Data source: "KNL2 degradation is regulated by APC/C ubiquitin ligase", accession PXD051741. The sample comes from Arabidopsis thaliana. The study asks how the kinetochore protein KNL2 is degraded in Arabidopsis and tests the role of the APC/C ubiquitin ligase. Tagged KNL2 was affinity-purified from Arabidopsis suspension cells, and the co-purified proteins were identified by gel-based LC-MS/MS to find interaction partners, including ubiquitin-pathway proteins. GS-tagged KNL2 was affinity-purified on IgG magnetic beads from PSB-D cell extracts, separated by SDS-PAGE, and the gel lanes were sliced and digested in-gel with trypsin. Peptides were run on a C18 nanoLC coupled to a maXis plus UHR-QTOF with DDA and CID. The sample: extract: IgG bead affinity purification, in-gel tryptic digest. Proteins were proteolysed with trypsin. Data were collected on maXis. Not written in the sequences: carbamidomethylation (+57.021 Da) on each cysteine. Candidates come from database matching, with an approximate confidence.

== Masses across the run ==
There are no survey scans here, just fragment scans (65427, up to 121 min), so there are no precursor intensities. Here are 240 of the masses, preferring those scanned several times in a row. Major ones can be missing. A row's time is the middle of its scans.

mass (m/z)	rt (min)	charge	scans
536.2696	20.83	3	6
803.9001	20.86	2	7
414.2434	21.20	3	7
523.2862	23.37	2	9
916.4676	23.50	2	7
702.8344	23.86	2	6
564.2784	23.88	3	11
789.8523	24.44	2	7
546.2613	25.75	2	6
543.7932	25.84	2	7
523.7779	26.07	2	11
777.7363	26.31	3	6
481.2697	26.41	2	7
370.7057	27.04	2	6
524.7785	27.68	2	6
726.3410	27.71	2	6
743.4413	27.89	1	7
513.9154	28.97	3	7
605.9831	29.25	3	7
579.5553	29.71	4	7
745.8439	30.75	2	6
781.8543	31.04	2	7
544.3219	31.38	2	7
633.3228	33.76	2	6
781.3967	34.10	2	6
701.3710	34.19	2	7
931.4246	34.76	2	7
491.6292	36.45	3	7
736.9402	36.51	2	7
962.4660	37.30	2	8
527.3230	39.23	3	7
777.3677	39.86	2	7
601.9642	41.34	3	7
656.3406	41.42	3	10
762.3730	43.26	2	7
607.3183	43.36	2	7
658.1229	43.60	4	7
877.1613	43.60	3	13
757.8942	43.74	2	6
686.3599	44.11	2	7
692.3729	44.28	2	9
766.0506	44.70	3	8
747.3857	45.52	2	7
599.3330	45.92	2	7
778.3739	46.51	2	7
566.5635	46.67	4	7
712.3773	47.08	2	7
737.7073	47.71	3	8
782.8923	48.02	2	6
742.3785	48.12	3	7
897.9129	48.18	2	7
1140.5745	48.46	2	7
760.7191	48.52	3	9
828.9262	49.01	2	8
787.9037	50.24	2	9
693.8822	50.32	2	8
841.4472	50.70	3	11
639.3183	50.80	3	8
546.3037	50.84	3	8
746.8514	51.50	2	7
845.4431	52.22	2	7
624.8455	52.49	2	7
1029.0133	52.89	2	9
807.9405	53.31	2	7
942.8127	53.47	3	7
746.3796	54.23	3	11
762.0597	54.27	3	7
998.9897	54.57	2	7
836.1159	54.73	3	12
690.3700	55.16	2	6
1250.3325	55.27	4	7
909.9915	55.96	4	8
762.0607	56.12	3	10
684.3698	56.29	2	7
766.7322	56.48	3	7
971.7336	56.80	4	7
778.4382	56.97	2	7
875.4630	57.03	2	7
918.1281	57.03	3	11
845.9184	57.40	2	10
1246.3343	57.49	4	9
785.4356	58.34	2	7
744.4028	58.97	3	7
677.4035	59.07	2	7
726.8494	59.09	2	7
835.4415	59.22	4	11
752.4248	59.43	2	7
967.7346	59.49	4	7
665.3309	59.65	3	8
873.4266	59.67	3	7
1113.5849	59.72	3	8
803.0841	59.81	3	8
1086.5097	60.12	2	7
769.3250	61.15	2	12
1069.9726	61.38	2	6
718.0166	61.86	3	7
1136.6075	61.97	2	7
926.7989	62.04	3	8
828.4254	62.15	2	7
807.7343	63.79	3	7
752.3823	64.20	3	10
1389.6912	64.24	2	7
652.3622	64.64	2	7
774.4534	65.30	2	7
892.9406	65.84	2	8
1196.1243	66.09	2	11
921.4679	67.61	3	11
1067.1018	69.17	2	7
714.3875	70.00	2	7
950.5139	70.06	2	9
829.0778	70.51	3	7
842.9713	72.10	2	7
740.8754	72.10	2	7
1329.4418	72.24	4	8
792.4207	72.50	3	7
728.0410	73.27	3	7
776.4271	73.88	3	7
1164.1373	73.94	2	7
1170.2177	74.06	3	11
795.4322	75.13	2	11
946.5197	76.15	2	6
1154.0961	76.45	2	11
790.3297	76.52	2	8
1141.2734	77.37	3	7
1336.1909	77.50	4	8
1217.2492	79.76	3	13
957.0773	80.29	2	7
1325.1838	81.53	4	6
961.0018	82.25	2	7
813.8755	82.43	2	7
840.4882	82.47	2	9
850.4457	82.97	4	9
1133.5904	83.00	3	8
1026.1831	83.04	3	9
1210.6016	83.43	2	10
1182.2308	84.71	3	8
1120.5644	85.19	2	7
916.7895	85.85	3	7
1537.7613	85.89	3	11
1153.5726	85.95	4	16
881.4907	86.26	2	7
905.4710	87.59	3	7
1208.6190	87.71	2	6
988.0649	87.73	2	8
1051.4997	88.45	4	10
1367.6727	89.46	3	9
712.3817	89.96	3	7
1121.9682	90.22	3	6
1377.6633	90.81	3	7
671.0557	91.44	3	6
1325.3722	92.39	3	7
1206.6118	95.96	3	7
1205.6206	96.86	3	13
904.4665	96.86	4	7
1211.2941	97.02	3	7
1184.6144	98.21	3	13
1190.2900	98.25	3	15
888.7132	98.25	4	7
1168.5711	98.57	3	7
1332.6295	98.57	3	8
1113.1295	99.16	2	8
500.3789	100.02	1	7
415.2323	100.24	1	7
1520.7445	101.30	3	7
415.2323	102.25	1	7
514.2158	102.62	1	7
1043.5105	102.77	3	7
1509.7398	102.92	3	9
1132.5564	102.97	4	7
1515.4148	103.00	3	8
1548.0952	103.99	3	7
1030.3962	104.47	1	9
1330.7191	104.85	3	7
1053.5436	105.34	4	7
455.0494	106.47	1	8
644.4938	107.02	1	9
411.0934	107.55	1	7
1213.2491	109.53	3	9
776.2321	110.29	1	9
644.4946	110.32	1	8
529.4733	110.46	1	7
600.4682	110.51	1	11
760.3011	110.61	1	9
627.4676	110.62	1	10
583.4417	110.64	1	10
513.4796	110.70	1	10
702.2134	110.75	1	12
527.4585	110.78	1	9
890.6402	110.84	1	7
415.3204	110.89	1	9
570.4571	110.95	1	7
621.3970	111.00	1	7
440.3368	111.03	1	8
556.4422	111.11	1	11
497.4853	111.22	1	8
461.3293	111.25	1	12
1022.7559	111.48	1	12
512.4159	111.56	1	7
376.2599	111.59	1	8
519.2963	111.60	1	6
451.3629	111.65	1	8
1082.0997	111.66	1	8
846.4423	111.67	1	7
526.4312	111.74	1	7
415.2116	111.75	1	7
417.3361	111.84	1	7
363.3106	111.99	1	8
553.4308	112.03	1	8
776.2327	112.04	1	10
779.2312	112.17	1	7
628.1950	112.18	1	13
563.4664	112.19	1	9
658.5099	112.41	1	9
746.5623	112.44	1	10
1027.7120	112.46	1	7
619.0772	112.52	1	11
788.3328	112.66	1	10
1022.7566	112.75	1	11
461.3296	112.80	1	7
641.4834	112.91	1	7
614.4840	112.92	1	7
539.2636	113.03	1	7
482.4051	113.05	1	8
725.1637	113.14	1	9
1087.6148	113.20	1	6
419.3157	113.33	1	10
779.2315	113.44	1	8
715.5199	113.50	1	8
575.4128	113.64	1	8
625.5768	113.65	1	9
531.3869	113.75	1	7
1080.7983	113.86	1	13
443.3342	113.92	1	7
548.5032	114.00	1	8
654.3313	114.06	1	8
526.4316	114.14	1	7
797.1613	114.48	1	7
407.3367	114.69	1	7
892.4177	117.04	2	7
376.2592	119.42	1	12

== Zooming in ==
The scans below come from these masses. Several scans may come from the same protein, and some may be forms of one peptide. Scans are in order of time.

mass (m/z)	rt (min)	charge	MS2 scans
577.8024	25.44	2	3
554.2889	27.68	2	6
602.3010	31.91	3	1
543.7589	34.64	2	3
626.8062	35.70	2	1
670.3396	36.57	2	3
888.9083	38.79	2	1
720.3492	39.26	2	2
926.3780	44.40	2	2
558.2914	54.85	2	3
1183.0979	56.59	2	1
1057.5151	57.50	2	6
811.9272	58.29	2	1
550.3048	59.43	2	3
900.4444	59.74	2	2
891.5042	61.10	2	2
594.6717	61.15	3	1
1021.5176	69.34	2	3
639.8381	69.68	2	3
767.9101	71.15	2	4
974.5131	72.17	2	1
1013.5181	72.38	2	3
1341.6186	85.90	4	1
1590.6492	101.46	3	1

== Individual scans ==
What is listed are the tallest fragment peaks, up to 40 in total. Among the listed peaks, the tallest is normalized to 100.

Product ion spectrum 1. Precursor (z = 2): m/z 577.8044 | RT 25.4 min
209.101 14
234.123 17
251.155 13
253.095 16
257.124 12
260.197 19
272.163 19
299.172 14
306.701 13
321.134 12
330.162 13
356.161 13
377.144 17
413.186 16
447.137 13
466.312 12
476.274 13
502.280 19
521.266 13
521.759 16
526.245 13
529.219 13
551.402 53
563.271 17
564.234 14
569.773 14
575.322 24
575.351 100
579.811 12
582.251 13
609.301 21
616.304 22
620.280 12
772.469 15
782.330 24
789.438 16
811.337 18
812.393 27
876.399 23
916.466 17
Peak assignments: 260.20 y2 +LK, 789.44 y7, 521.27 y9++ +HD, 251.16 b2 +IH, 582.25 b5 +DES, 564.23 b5-H2O
Potential peptides: {"IHDESLAELK": "90%"}

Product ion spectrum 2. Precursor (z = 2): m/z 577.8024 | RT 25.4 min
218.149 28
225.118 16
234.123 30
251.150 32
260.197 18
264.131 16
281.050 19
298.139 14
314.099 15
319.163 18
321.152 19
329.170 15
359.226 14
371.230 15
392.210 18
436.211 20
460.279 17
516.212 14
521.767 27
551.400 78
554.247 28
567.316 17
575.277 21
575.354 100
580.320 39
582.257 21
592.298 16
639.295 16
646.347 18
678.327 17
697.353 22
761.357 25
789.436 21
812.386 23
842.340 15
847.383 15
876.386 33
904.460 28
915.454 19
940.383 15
The same precursor as scan 1 and at about the same time. Shared peaks include that scan's b2, b5, y2 and y7.
Peak assignments: 260.20 y2 +LK, 460.28 y4 +AE, 789.44 y7 +ESL, 904.46 y8 +D, 251.15 b2 +IH, 582.26 b5 +DES, 371.23 y3-H2O
Potential peptides: {"IHDESLAELK": "90%"}

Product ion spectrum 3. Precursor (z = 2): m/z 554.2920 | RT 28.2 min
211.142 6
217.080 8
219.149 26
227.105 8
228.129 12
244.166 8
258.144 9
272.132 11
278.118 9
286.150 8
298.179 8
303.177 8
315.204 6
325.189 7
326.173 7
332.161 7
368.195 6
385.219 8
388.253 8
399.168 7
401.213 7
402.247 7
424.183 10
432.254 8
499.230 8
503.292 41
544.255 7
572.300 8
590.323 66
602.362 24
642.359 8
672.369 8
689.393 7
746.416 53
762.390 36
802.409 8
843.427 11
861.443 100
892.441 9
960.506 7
Peak assignments: 303.18 y2 +QR, 402.25 y3 +V, 503.29 y4 +T, 590.32 y5 +S, 689.39 y6 +V, 746.42 y7 +G, 861.44 y8 +D, 960.51 y9 +V, 286.15 y2-NH3, 385.22 y3-NH3, 672.37 y6-NH3, 843.43 y8-H2O, 219.15 a2
Potential peptides: {"FVDGVSTVQR": "99%"}

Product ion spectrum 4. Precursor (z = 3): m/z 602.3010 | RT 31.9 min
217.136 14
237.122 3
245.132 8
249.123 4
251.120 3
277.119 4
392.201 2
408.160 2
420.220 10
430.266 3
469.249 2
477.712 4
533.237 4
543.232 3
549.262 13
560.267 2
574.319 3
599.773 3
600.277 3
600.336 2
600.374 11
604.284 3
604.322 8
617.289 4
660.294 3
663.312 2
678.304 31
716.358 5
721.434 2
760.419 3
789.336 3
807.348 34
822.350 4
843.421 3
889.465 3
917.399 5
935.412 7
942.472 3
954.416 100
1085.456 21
Peak assignments: 469.25 y4, 420.22 y7++ +ELQ
Potential peptides: {"LHDLAEAESELQGHQK": "60%", "anything else": "40%"}

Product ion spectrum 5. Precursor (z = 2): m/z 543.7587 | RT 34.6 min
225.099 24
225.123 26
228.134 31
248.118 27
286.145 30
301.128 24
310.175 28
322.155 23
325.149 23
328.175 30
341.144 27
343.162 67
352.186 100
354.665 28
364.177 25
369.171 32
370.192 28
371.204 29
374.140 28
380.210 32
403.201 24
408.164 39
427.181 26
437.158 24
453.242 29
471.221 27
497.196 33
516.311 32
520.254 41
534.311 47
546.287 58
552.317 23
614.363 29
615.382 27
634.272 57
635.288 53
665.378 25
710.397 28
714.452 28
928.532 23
Peak assignments: none made
Potential peptides: no confident match

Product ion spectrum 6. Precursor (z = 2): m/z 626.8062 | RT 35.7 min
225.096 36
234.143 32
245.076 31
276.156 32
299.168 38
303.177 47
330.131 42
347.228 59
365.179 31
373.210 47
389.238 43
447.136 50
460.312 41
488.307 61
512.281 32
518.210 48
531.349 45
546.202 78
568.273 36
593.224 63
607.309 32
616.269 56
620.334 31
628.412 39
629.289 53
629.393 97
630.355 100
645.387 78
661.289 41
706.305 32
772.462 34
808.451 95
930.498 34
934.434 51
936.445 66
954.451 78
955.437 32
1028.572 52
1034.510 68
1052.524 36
Peak assignments: 234.14 y2 +SK, 347.23 y3 +I, 460.31 y4 +L, 531.35 y5 +A, 645.39 y6 +N, 808.45 y7 +Y, 1052.52 y9 +DE, 1034.51 y9-H2O, 299.17 int. NAL
Potential peptides: {"AEDEYNALISK": "99%"}

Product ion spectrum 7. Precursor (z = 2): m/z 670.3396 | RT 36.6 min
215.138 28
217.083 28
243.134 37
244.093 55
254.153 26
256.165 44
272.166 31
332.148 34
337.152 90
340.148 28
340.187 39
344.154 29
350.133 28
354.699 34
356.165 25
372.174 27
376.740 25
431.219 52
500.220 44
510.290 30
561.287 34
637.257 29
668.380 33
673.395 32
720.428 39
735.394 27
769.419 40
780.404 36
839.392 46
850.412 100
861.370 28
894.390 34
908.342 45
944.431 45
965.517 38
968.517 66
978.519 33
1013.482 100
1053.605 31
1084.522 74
Peak assignments: 735.39 y7, 850.41 y8 +D, 1013.48 y9 +Y, 1084.52 y10 +A, 256.17 b3 +GVV
Potential peptides: {"GVVAYDLDTTTGK": "90%"}

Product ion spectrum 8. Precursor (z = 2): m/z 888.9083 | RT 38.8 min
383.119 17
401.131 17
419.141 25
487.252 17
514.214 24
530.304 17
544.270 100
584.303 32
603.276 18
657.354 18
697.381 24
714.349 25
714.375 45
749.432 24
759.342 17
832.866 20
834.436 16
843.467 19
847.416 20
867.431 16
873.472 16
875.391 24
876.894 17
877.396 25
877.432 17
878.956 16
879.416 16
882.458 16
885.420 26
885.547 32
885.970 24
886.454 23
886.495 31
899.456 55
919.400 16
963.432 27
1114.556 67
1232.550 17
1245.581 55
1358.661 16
Peak assignments: 487.25 y4, 544.27 y5 +G, 657.35 y6 +L, 714.38 y7 +G, 899.46 y9 +GQ, 1114.56 y11 +SQ, 1245.58 y12 +M, 1358.66 y13 +I, 419.14 b4, 714.35 y14-H2O++, 401.13 b4-H2O, 514.21 b5-H2O
Potential peptides: {"DESSIMSQGQGLGPDQK": "99%"}

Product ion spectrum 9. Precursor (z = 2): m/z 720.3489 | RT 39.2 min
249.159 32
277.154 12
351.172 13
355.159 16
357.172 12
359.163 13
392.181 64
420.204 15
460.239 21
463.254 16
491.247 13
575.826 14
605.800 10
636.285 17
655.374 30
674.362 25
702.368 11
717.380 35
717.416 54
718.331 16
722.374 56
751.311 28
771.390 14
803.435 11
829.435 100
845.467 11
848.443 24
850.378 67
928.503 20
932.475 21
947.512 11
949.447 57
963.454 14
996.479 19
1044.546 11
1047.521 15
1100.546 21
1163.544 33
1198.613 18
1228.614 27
Peak assignments: 420.20 y4, 636.29 y6 +SE, 751.31 y7 +D, 850.38 y8 +V, 949.45 y9 +V, 1163.54 y11 +DV, 277.15 b2 +LY, 392.18 b3 +D, 491.25 b4 +V, 249.16 a2, 463.25 a4
Potential peptides: {"LYDVVVDSEDTGK": "99%"}
Likely co-fragmented peptide: IVQGDVPQALMNR, charge 2, m/z 720.88; its peaks: 829.44 y7, 928.50 y8, 1100.55 y10, 1228.61 y11

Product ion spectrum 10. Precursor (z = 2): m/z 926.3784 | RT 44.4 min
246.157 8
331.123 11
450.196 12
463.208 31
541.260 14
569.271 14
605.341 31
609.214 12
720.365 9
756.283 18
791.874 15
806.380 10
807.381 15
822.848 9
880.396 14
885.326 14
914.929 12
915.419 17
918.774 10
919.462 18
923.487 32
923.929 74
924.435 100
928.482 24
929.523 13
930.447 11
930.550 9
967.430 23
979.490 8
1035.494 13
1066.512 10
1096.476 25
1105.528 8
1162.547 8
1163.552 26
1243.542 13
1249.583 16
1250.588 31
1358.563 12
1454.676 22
Peak assignments: 246.16 y2 +AR, 605.34 y5 +PYV, 720.37 y6 +D, 880.40 y7 +C, 967.43 y8 +S, 1096.48 y9 +E, 1243.54 y10 +F, 1358.56 y11 +D, 331.12 b4, 609.21 b6 +YD, 756.28 b7 +F, 885.33 b8 +E
Potential peptides: {"GGTDYDFESCDPYVAR": "99%"}

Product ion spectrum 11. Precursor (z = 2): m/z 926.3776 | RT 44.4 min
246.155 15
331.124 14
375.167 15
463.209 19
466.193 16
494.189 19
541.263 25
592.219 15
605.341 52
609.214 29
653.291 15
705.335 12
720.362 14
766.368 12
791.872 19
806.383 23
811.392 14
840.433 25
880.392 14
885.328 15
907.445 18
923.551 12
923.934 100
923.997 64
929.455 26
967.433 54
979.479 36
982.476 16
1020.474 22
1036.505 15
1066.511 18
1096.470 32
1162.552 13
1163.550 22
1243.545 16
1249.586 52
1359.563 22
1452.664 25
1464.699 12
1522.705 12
Same precursor as scan 10 and at about the same time. Recurring here: scan 10's b8, y2, y5, y6, y7, y8, y9 and y10.
Peak assignments: 246.16 y2 +AR, 605.34 y5 +PYV, 720.36 y6 +D, 880.39 y7 +C, 967.43 y8 +S, 1096.47 y9 +E, 1243.55 y10 +F, 331.12 b4, 494.19 b5 +Y, 609.21 b6 +D, 885.33 b8 +FE, 466.19 a5
Potential peptides: {"GGTDYDFESCDPYVAR": "99%"}

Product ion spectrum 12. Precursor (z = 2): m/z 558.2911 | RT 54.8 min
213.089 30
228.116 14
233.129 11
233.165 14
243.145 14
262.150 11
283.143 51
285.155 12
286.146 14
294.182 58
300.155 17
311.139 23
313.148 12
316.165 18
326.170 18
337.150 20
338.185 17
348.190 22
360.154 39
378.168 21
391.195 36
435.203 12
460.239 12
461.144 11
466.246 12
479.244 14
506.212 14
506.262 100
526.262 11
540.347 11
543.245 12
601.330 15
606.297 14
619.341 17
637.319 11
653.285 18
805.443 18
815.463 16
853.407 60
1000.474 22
Peak assignments: 294.18 y2 +FK, 506.26 y4 +PD, 619.34 y5 +I, 805.44 y7 +SV, 311.14 b2 +YF, 391.20 y3-H2O, 601.33 y5-H2O, 283.14 a2, 326.17 int. IPD, 360.15 int. PDF
Potential peptides: {"YFSVIPDFK": "98%"}

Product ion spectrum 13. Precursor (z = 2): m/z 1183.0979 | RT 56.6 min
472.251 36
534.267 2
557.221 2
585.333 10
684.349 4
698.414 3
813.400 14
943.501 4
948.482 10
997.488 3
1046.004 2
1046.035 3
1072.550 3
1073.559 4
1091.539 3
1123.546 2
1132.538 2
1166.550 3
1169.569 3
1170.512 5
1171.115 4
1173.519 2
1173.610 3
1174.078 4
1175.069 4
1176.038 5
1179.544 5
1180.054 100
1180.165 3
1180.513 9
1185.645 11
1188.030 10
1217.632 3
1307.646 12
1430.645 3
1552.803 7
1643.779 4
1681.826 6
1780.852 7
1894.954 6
Peak assignments: 472.25 y4, 585.33 y5 +L, 698.41 y6 +I, 1552.80 y14, 1681.83 y15 +E, 684.35 b6, 813.40 b7 +E, 1780.85 b16, 1174.08 parent-H2O++
Potential peptides: {"IQVDEVEPDGSQELQILPEAR": "90%"}

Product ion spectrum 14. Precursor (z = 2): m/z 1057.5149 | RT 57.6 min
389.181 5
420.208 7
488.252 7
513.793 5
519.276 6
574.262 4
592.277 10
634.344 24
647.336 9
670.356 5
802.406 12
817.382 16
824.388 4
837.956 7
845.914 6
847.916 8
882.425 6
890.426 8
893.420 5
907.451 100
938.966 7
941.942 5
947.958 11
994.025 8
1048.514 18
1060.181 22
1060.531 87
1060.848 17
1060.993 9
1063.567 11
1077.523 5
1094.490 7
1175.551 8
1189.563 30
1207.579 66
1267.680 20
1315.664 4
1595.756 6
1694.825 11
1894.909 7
Peak assignments: none made
Potential peptides: not identified

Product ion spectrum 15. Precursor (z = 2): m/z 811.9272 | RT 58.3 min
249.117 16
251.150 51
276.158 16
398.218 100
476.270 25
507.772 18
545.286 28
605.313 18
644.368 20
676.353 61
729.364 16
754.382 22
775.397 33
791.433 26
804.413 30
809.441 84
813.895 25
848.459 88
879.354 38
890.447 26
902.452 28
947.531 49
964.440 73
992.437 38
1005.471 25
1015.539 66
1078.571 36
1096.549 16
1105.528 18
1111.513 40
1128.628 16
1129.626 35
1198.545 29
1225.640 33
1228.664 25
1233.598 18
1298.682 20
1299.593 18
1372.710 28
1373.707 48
Peak assignments: 644.37 y6, 791.43 y7 +F, 848.46 y8 +G, 947.53 y9 +V, 1078.57 y10 +M, 1225.64 y11 +F, 1372.71 y12 +F, 251.15 b2 +LH, 398.22 b3 +F, 545.29 b4 +F, 775.40 b6 +MV
Potential peptides: {"LHFFMVGFAPLTSR": "99%"}

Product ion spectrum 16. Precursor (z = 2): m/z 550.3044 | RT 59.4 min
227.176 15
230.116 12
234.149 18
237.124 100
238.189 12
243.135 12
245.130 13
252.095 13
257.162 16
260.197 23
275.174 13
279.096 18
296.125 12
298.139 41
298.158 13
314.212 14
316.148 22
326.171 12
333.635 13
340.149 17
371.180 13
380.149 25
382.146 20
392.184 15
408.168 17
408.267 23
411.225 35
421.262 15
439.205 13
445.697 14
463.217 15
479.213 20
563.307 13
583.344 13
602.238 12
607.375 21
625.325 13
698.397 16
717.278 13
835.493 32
Peak assignments: 260.20 y2 +LK, 607.38 y5 +SLF, 835.49 y7 +DL, 380.15 b3 +TYD, 237.12 a2, 298.14 int. DLS-H2O, 316.15 int. DLS, 392.18 int. YDL, 479.21 int. YDLS
Potential peptides: {"TYDLSLFLK": "95%"}

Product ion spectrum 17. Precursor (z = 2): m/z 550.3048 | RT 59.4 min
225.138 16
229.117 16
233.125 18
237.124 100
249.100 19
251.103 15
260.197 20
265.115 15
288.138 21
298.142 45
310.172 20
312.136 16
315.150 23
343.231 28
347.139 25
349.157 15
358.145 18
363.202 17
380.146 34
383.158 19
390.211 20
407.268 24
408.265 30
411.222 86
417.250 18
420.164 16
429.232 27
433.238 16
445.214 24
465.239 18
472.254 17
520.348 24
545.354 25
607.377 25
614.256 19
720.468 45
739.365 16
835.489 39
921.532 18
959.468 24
The same precursor as scan 16 and at about the same time. Recurring here: scan 16's b3, y2, y5 and y7.
Peak assignments: 260.20 y2 +LK, 407.27 y3 +F, 520.35 y4 +L, 607.38 y5 +S, 720.47 y6 +L, 835.49 y7 +D, 265.12 b2 +TY, 380.15 b3 +D, 237.12 a2, 429.23 int. DLSL
Potential peptides: {"TYDLSLFLK": "99%"}

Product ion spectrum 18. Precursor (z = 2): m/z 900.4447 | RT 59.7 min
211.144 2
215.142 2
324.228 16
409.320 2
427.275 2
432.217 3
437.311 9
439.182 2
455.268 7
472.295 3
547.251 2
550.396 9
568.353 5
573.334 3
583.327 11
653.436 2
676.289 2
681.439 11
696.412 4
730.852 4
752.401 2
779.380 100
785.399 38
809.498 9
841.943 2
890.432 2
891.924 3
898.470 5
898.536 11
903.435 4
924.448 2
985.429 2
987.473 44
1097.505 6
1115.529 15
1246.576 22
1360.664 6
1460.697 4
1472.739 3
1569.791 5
Peak assignments: 573.33 y5, 1460.70 y13, 730.85 y13++, 779.38 y14++ +P, 215.14 a2, 891.92 parent-NH3++, 439.18 int. PPED
Potential peptides: {"LEPPEDGNFLDGLEVR": "60%", "anything else": "40%"}

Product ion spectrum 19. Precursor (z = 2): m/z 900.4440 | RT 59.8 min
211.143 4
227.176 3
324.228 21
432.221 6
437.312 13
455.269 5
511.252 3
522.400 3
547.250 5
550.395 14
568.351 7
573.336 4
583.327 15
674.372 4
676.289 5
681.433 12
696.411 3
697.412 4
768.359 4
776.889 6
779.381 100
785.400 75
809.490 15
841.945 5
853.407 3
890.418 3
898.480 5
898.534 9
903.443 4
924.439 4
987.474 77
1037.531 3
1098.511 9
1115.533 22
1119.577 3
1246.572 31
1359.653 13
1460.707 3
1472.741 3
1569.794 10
Peak assignments: 573.34 y5, 1119.58 y10, 1460.71 y13 +PED, 779.38 y14++ +P
Potential peptides: {"LEPPEDGNFLDGLEVR": "90%"}

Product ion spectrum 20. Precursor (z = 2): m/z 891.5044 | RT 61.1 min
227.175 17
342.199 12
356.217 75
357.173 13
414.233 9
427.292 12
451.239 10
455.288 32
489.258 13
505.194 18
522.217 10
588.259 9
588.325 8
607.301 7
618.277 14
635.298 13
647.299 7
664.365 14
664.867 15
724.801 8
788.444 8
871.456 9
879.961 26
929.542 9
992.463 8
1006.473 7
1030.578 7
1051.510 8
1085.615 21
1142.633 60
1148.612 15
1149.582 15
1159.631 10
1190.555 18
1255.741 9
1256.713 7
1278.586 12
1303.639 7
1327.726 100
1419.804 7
Peak assignments: 929.54 y8, 1030.58 y9 +T, 1159.63 y10 +E, 1327.73 y12 +PA, 664.37 y12++, 227.18 b2 +LL, 356.22 b3 +E, 455.29 b4 +V, 427.29 a4, 414.23 int. IQAT, 664.87 y12++ M+1
Potential peptides: {"LLEVPAETVIQATELR": "90%"}

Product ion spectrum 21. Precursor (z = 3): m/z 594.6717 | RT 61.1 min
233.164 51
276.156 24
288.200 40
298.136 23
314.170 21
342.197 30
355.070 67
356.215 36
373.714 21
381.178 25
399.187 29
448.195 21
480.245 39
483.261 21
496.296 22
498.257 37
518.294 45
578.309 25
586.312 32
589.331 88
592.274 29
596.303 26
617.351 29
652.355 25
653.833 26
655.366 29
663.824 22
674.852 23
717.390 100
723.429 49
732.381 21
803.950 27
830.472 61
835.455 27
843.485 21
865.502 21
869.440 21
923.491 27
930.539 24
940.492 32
Peak assignments: 288.20 y2 +LR, 518.29 y4 +TE, 589.33 y5 +A, 717.39 y6 +Q, 830.47 y7 +I, 356.22 b3 +LLE, 655.37 y12-H2O++, 835.46 b8-H2O, 399.19 int. PAET, 498.26 int. PAETV
Potential peptides: {"LLEVPAETVIQATELR": "90%"}

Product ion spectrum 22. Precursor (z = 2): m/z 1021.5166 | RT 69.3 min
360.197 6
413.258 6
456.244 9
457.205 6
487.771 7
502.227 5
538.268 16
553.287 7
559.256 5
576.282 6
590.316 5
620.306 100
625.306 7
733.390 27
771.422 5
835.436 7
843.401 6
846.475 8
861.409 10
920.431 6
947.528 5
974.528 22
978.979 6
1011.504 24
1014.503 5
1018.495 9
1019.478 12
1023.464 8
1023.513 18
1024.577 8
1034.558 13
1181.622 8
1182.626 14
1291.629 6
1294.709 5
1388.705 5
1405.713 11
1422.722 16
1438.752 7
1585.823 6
Peak assignments: 620.31 y6, 733.39 y7 +L, 846.48 y8 +L, 947.53 y9 +T, 1034.56 y10 +S, 1181.62 y11 +F, 1294.71 y12 +I, 1438.75 y14 +GS, 1585.82 y15 +F, 457.21 b4, 861.41 b8, 1422.72 b13, 843.40 b8-H2O, 1291.63 b12-H2O, 1405.71 b13-NH3
Potential peptides: {"VNQDFGSIFSTLLPGTMSK": "85%", "anything else": "15%"}

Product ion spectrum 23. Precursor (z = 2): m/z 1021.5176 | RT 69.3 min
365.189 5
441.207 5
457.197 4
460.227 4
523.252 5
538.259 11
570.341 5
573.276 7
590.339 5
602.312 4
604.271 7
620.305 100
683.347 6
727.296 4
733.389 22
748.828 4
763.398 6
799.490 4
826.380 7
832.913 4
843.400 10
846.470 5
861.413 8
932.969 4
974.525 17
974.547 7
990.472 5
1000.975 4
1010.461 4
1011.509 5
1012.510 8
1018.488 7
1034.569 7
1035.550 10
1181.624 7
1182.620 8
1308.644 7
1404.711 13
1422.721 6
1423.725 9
The same precursor as scan 22 and at about the same time. Shared peaks include that scan's b4, b8, b13, y6, y7, y8, y10 and y11.
Peak assignments: 365.19 y3 +MSK, 523.25 y5 +GT, 620.31 y6 +P, 733.39 y7 +L, 846.47 y8 +L, 1034.57 y10 +ST, 1181.62 y11 +F, 457.20 b4, 604.27 b5 +F, 861.41 b8 +GSI, 1422.72 b13, 843.40 b8-H2O, 990.47 b9-H2O, 1404.71 b13-H2O, 1012.51 parent-H2O++, 1182.62 y11 M+1, 1423.73 b13 M+1
Potential peptides: {"VNQDFGSIFSTLLPGTMSK": "85%", "anything else": "15%"}

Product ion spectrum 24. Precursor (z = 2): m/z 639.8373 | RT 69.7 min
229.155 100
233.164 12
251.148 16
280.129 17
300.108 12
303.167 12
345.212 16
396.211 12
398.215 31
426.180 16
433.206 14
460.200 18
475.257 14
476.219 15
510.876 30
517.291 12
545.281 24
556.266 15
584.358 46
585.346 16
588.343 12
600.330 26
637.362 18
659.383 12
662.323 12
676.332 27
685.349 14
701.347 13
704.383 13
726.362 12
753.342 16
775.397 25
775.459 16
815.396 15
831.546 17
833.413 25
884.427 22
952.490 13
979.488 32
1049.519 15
Against scan 15, this peptide measures about 344.18 Da lighter. Shared peaks include that scan's b2, b3, b4 and b6.
Peak assignments: 229.16 y2 +PL, 251.15 b2 +LH, 398.22 b3 +F, 545.28 b4 +F, 676.33 b5 +M, 775.40 b6 +V, 979.49 b8 +GF, 517.29 a4
Potential peptides: {"LHFFMVGFAPL": "99%"}

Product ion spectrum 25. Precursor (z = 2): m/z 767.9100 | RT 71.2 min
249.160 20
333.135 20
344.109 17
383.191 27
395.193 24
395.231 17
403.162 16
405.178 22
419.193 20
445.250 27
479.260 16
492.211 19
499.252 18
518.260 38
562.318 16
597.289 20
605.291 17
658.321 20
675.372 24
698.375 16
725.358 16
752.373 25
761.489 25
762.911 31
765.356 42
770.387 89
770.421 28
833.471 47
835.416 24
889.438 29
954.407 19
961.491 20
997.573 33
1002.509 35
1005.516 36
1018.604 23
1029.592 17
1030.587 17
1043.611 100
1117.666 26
Peak assignments: 833.47 y7, 1043.61 y9 +PL, 492.21 b5, 403.16 b4-H2O
Potential peptides: {"DSFAAPLPFSEILK": "60%", "anything else": "40%"}

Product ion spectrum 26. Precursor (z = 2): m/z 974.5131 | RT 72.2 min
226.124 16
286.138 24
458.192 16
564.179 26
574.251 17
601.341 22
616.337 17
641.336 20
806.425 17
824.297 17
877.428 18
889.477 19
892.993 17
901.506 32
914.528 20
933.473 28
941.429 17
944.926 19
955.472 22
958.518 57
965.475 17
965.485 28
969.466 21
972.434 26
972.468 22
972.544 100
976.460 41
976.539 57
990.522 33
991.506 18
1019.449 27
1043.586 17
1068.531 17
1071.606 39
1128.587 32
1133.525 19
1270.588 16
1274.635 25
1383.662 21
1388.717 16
Peak assignments: 901.51 y8, 958.52 y9 +G, 1071.61 y10 +L, 889.48 y16++, 286.14 b3 +VAD, 877.43 b8, 990.52 b9 +L
Potential peptides: {"VADVLSEYLGGLNEDLIK": "90%"}

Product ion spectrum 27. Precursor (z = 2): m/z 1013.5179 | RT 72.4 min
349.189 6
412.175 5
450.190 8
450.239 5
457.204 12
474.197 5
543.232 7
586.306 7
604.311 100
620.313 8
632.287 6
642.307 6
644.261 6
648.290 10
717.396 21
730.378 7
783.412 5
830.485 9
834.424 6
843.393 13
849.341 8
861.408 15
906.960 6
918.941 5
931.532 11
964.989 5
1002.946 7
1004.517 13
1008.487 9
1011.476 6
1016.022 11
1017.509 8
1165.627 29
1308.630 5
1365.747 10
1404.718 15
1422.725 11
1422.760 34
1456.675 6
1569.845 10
Peak assignments: 349.19 y3 +MAK, 450.24 y4 +T, 604.31 y6 +PG, 717.40 y7 +L, 830.49 y8 +L, 931.53 y9 +T, 1165.63 y11 +FS, 1365.75 y13 +SI, 1422.76 y14 +G, 1569.85 y15 +F, 906.96 y17++ +QD, 457.20 b4, 861.41 b8, 1008.49 b9 +F, 1422.73 b13, 586.31 y6-H2O, 834.42 y16-NH3++, 644.26 b6-NH3, 843.39 b8-H2O, 1404.72 b13-H2O, 1004.52 parent-H2O++
Potential peptides: {"VNQDFGSIFSTLLPGTMAK": "99%"}

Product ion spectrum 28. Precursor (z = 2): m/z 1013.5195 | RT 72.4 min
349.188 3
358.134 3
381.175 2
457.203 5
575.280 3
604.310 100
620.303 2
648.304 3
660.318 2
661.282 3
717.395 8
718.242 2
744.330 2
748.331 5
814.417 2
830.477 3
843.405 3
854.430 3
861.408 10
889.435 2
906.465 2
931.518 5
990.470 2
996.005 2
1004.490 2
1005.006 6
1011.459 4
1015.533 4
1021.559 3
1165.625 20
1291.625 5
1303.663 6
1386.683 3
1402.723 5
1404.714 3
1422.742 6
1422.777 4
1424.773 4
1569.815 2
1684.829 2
Same precursor as scan 27 and at about the same time. The peaks in common include scan 27's y3, y6, y7, y8, y9, y11, y14 and y15.
Peak assignments: 349.19 y3 +MAK, 604.31 y6 +PGT, 717.40 y7 +L, 830.48 y8 +L, 931.52 y9 +T, 1165.63 y11 +FS, 1422.78 y14 +GSI, 1569.82 y15 +F, 1684.83 y16 +D, 457.20 b4, 661.28 b6 +FG, 748.33 b7 +S, 861.41 b8 +I, 1422.74 b13, 843.41 b8-H2O, 990.47 b9-H2O, 1291.63 b12-H2O, 1404.71 b13-H2O, 1005.01 parent-NH3++, 358.13 int. NQD
Potential peptides: {"VNQDFGSIFSTLLPGTMAK": "99%"}

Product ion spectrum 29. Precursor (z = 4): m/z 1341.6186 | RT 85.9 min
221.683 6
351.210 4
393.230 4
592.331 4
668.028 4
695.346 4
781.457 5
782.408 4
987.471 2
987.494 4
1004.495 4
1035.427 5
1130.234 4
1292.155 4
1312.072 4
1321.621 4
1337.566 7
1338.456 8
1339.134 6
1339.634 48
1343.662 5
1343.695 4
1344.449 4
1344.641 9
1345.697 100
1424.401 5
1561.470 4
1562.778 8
Peak assignments: none made
Potential peptides: not identified

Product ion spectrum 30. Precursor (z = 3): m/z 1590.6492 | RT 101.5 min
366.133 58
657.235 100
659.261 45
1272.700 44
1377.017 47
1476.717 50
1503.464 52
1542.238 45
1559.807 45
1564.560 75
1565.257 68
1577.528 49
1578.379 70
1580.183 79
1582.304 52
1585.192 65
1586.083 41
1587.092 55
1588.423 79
Peak assignments: none made
Potential peptides: unassigned

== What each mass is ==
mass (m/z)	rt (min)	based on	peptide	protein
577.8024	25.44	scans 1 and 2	IHDESLAELK	SMC2-1
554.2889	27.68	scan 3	FVDGVSTVQR	SMC2-1 (or a close relative)
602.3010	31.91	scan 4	LHDLAEAESELQGHQK (uncertain)	SMC2-1, if the peptide is right
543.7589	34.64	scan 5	unlabelled	-
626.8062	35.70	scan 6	AEDEYNALISK	SMC2-1
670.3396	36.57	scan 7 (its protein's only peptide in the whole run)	GVVAYDLDTTTGK	AT4g02370 protein (O81296) (rests on one peptide)
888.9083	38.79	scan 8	DESSIMSQGQGLGPDQK	AP-5 complex subunit beta-like protein (Q9LT22)
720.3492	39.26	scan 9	LYDVVVDSEDTGK	SMC2-1
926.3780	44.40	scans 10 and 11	GGTDYDFESCDPYVAR	SMC2-1
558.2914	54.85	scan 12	YFSVIPDFK	AP-5 complex subunit beta-like protein (Q9LT22)
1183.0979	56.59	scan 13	IQVDEVEPDGSQELQILPEAR	AP-5 complex subunit beta-like protein (Q9LT22)
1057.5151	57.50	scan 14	unlabelled	-
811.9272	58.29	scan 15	LHFFMVGFAPLTSR	TUBB7 (or a close relative)
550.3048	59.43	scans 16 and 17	TYDLSLFLK	SMC2-1
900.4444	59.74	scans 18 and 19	LEPPEDGNFLDGLEVR	SMC2-1
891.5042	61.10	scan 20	LLEVPAETVIQATELR	AP-5 complex subunit beta-like protein (Q9LT22)
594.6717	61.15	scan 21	LLEVPAETVIQATELR	AP-5 complex subunit beta-like protein (Q9LT22)
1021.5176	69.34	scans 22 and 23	VNQDFGSIFSTLLPGTMSK	-
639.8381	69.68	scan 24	LHFFMVGFAPL	TUBB7 (or a close relative)
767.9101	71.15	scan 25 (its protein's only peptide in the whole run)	DSFAAPLPFSEILK (uncertain)	At2g02160, if the peptide is right (rests on one peptide)
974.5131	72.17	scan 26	VADVLSEYLGGLNEDLIK	AP3M
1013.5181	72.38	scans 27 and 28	VNQDFGSIFSTLLPGTMAK	SMC2-1
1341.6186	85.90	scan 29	unlabelled	-
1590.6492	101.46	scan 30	unlabelled	-

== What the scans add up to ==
- Scans 1, 2, 3, 6, 9, 10, 11, 16, 17, 19, 27 and 28: 8 peptides of Structural maintenance of chromosomes protein 2-1 (SMC2-1, Q9C5Y4). These scans cover residues 547-559, 721-729, 865-874, 949-964, 992-1002, 1035-1069 and 1159-1168 of its 1175 residues. 1 of the peptides could also come from a close relative. Scans 4 and 18 may belong here too.
- Scans 8, 12, 13, 20 and 21: 4 peptides of AP-5 complex subunit beta-like protein (At3g19870, Q9LT22). These scans cover residues 231-247, 713-733, 759-767 and 974-989 of its 1117 residues.
- Scans 15 and 24: 2 peptides of Tubulin beta-7 chain (TUBB7, P29515). These scans cover residues 263-276 of its 449 residues. Each could also come from a close relative.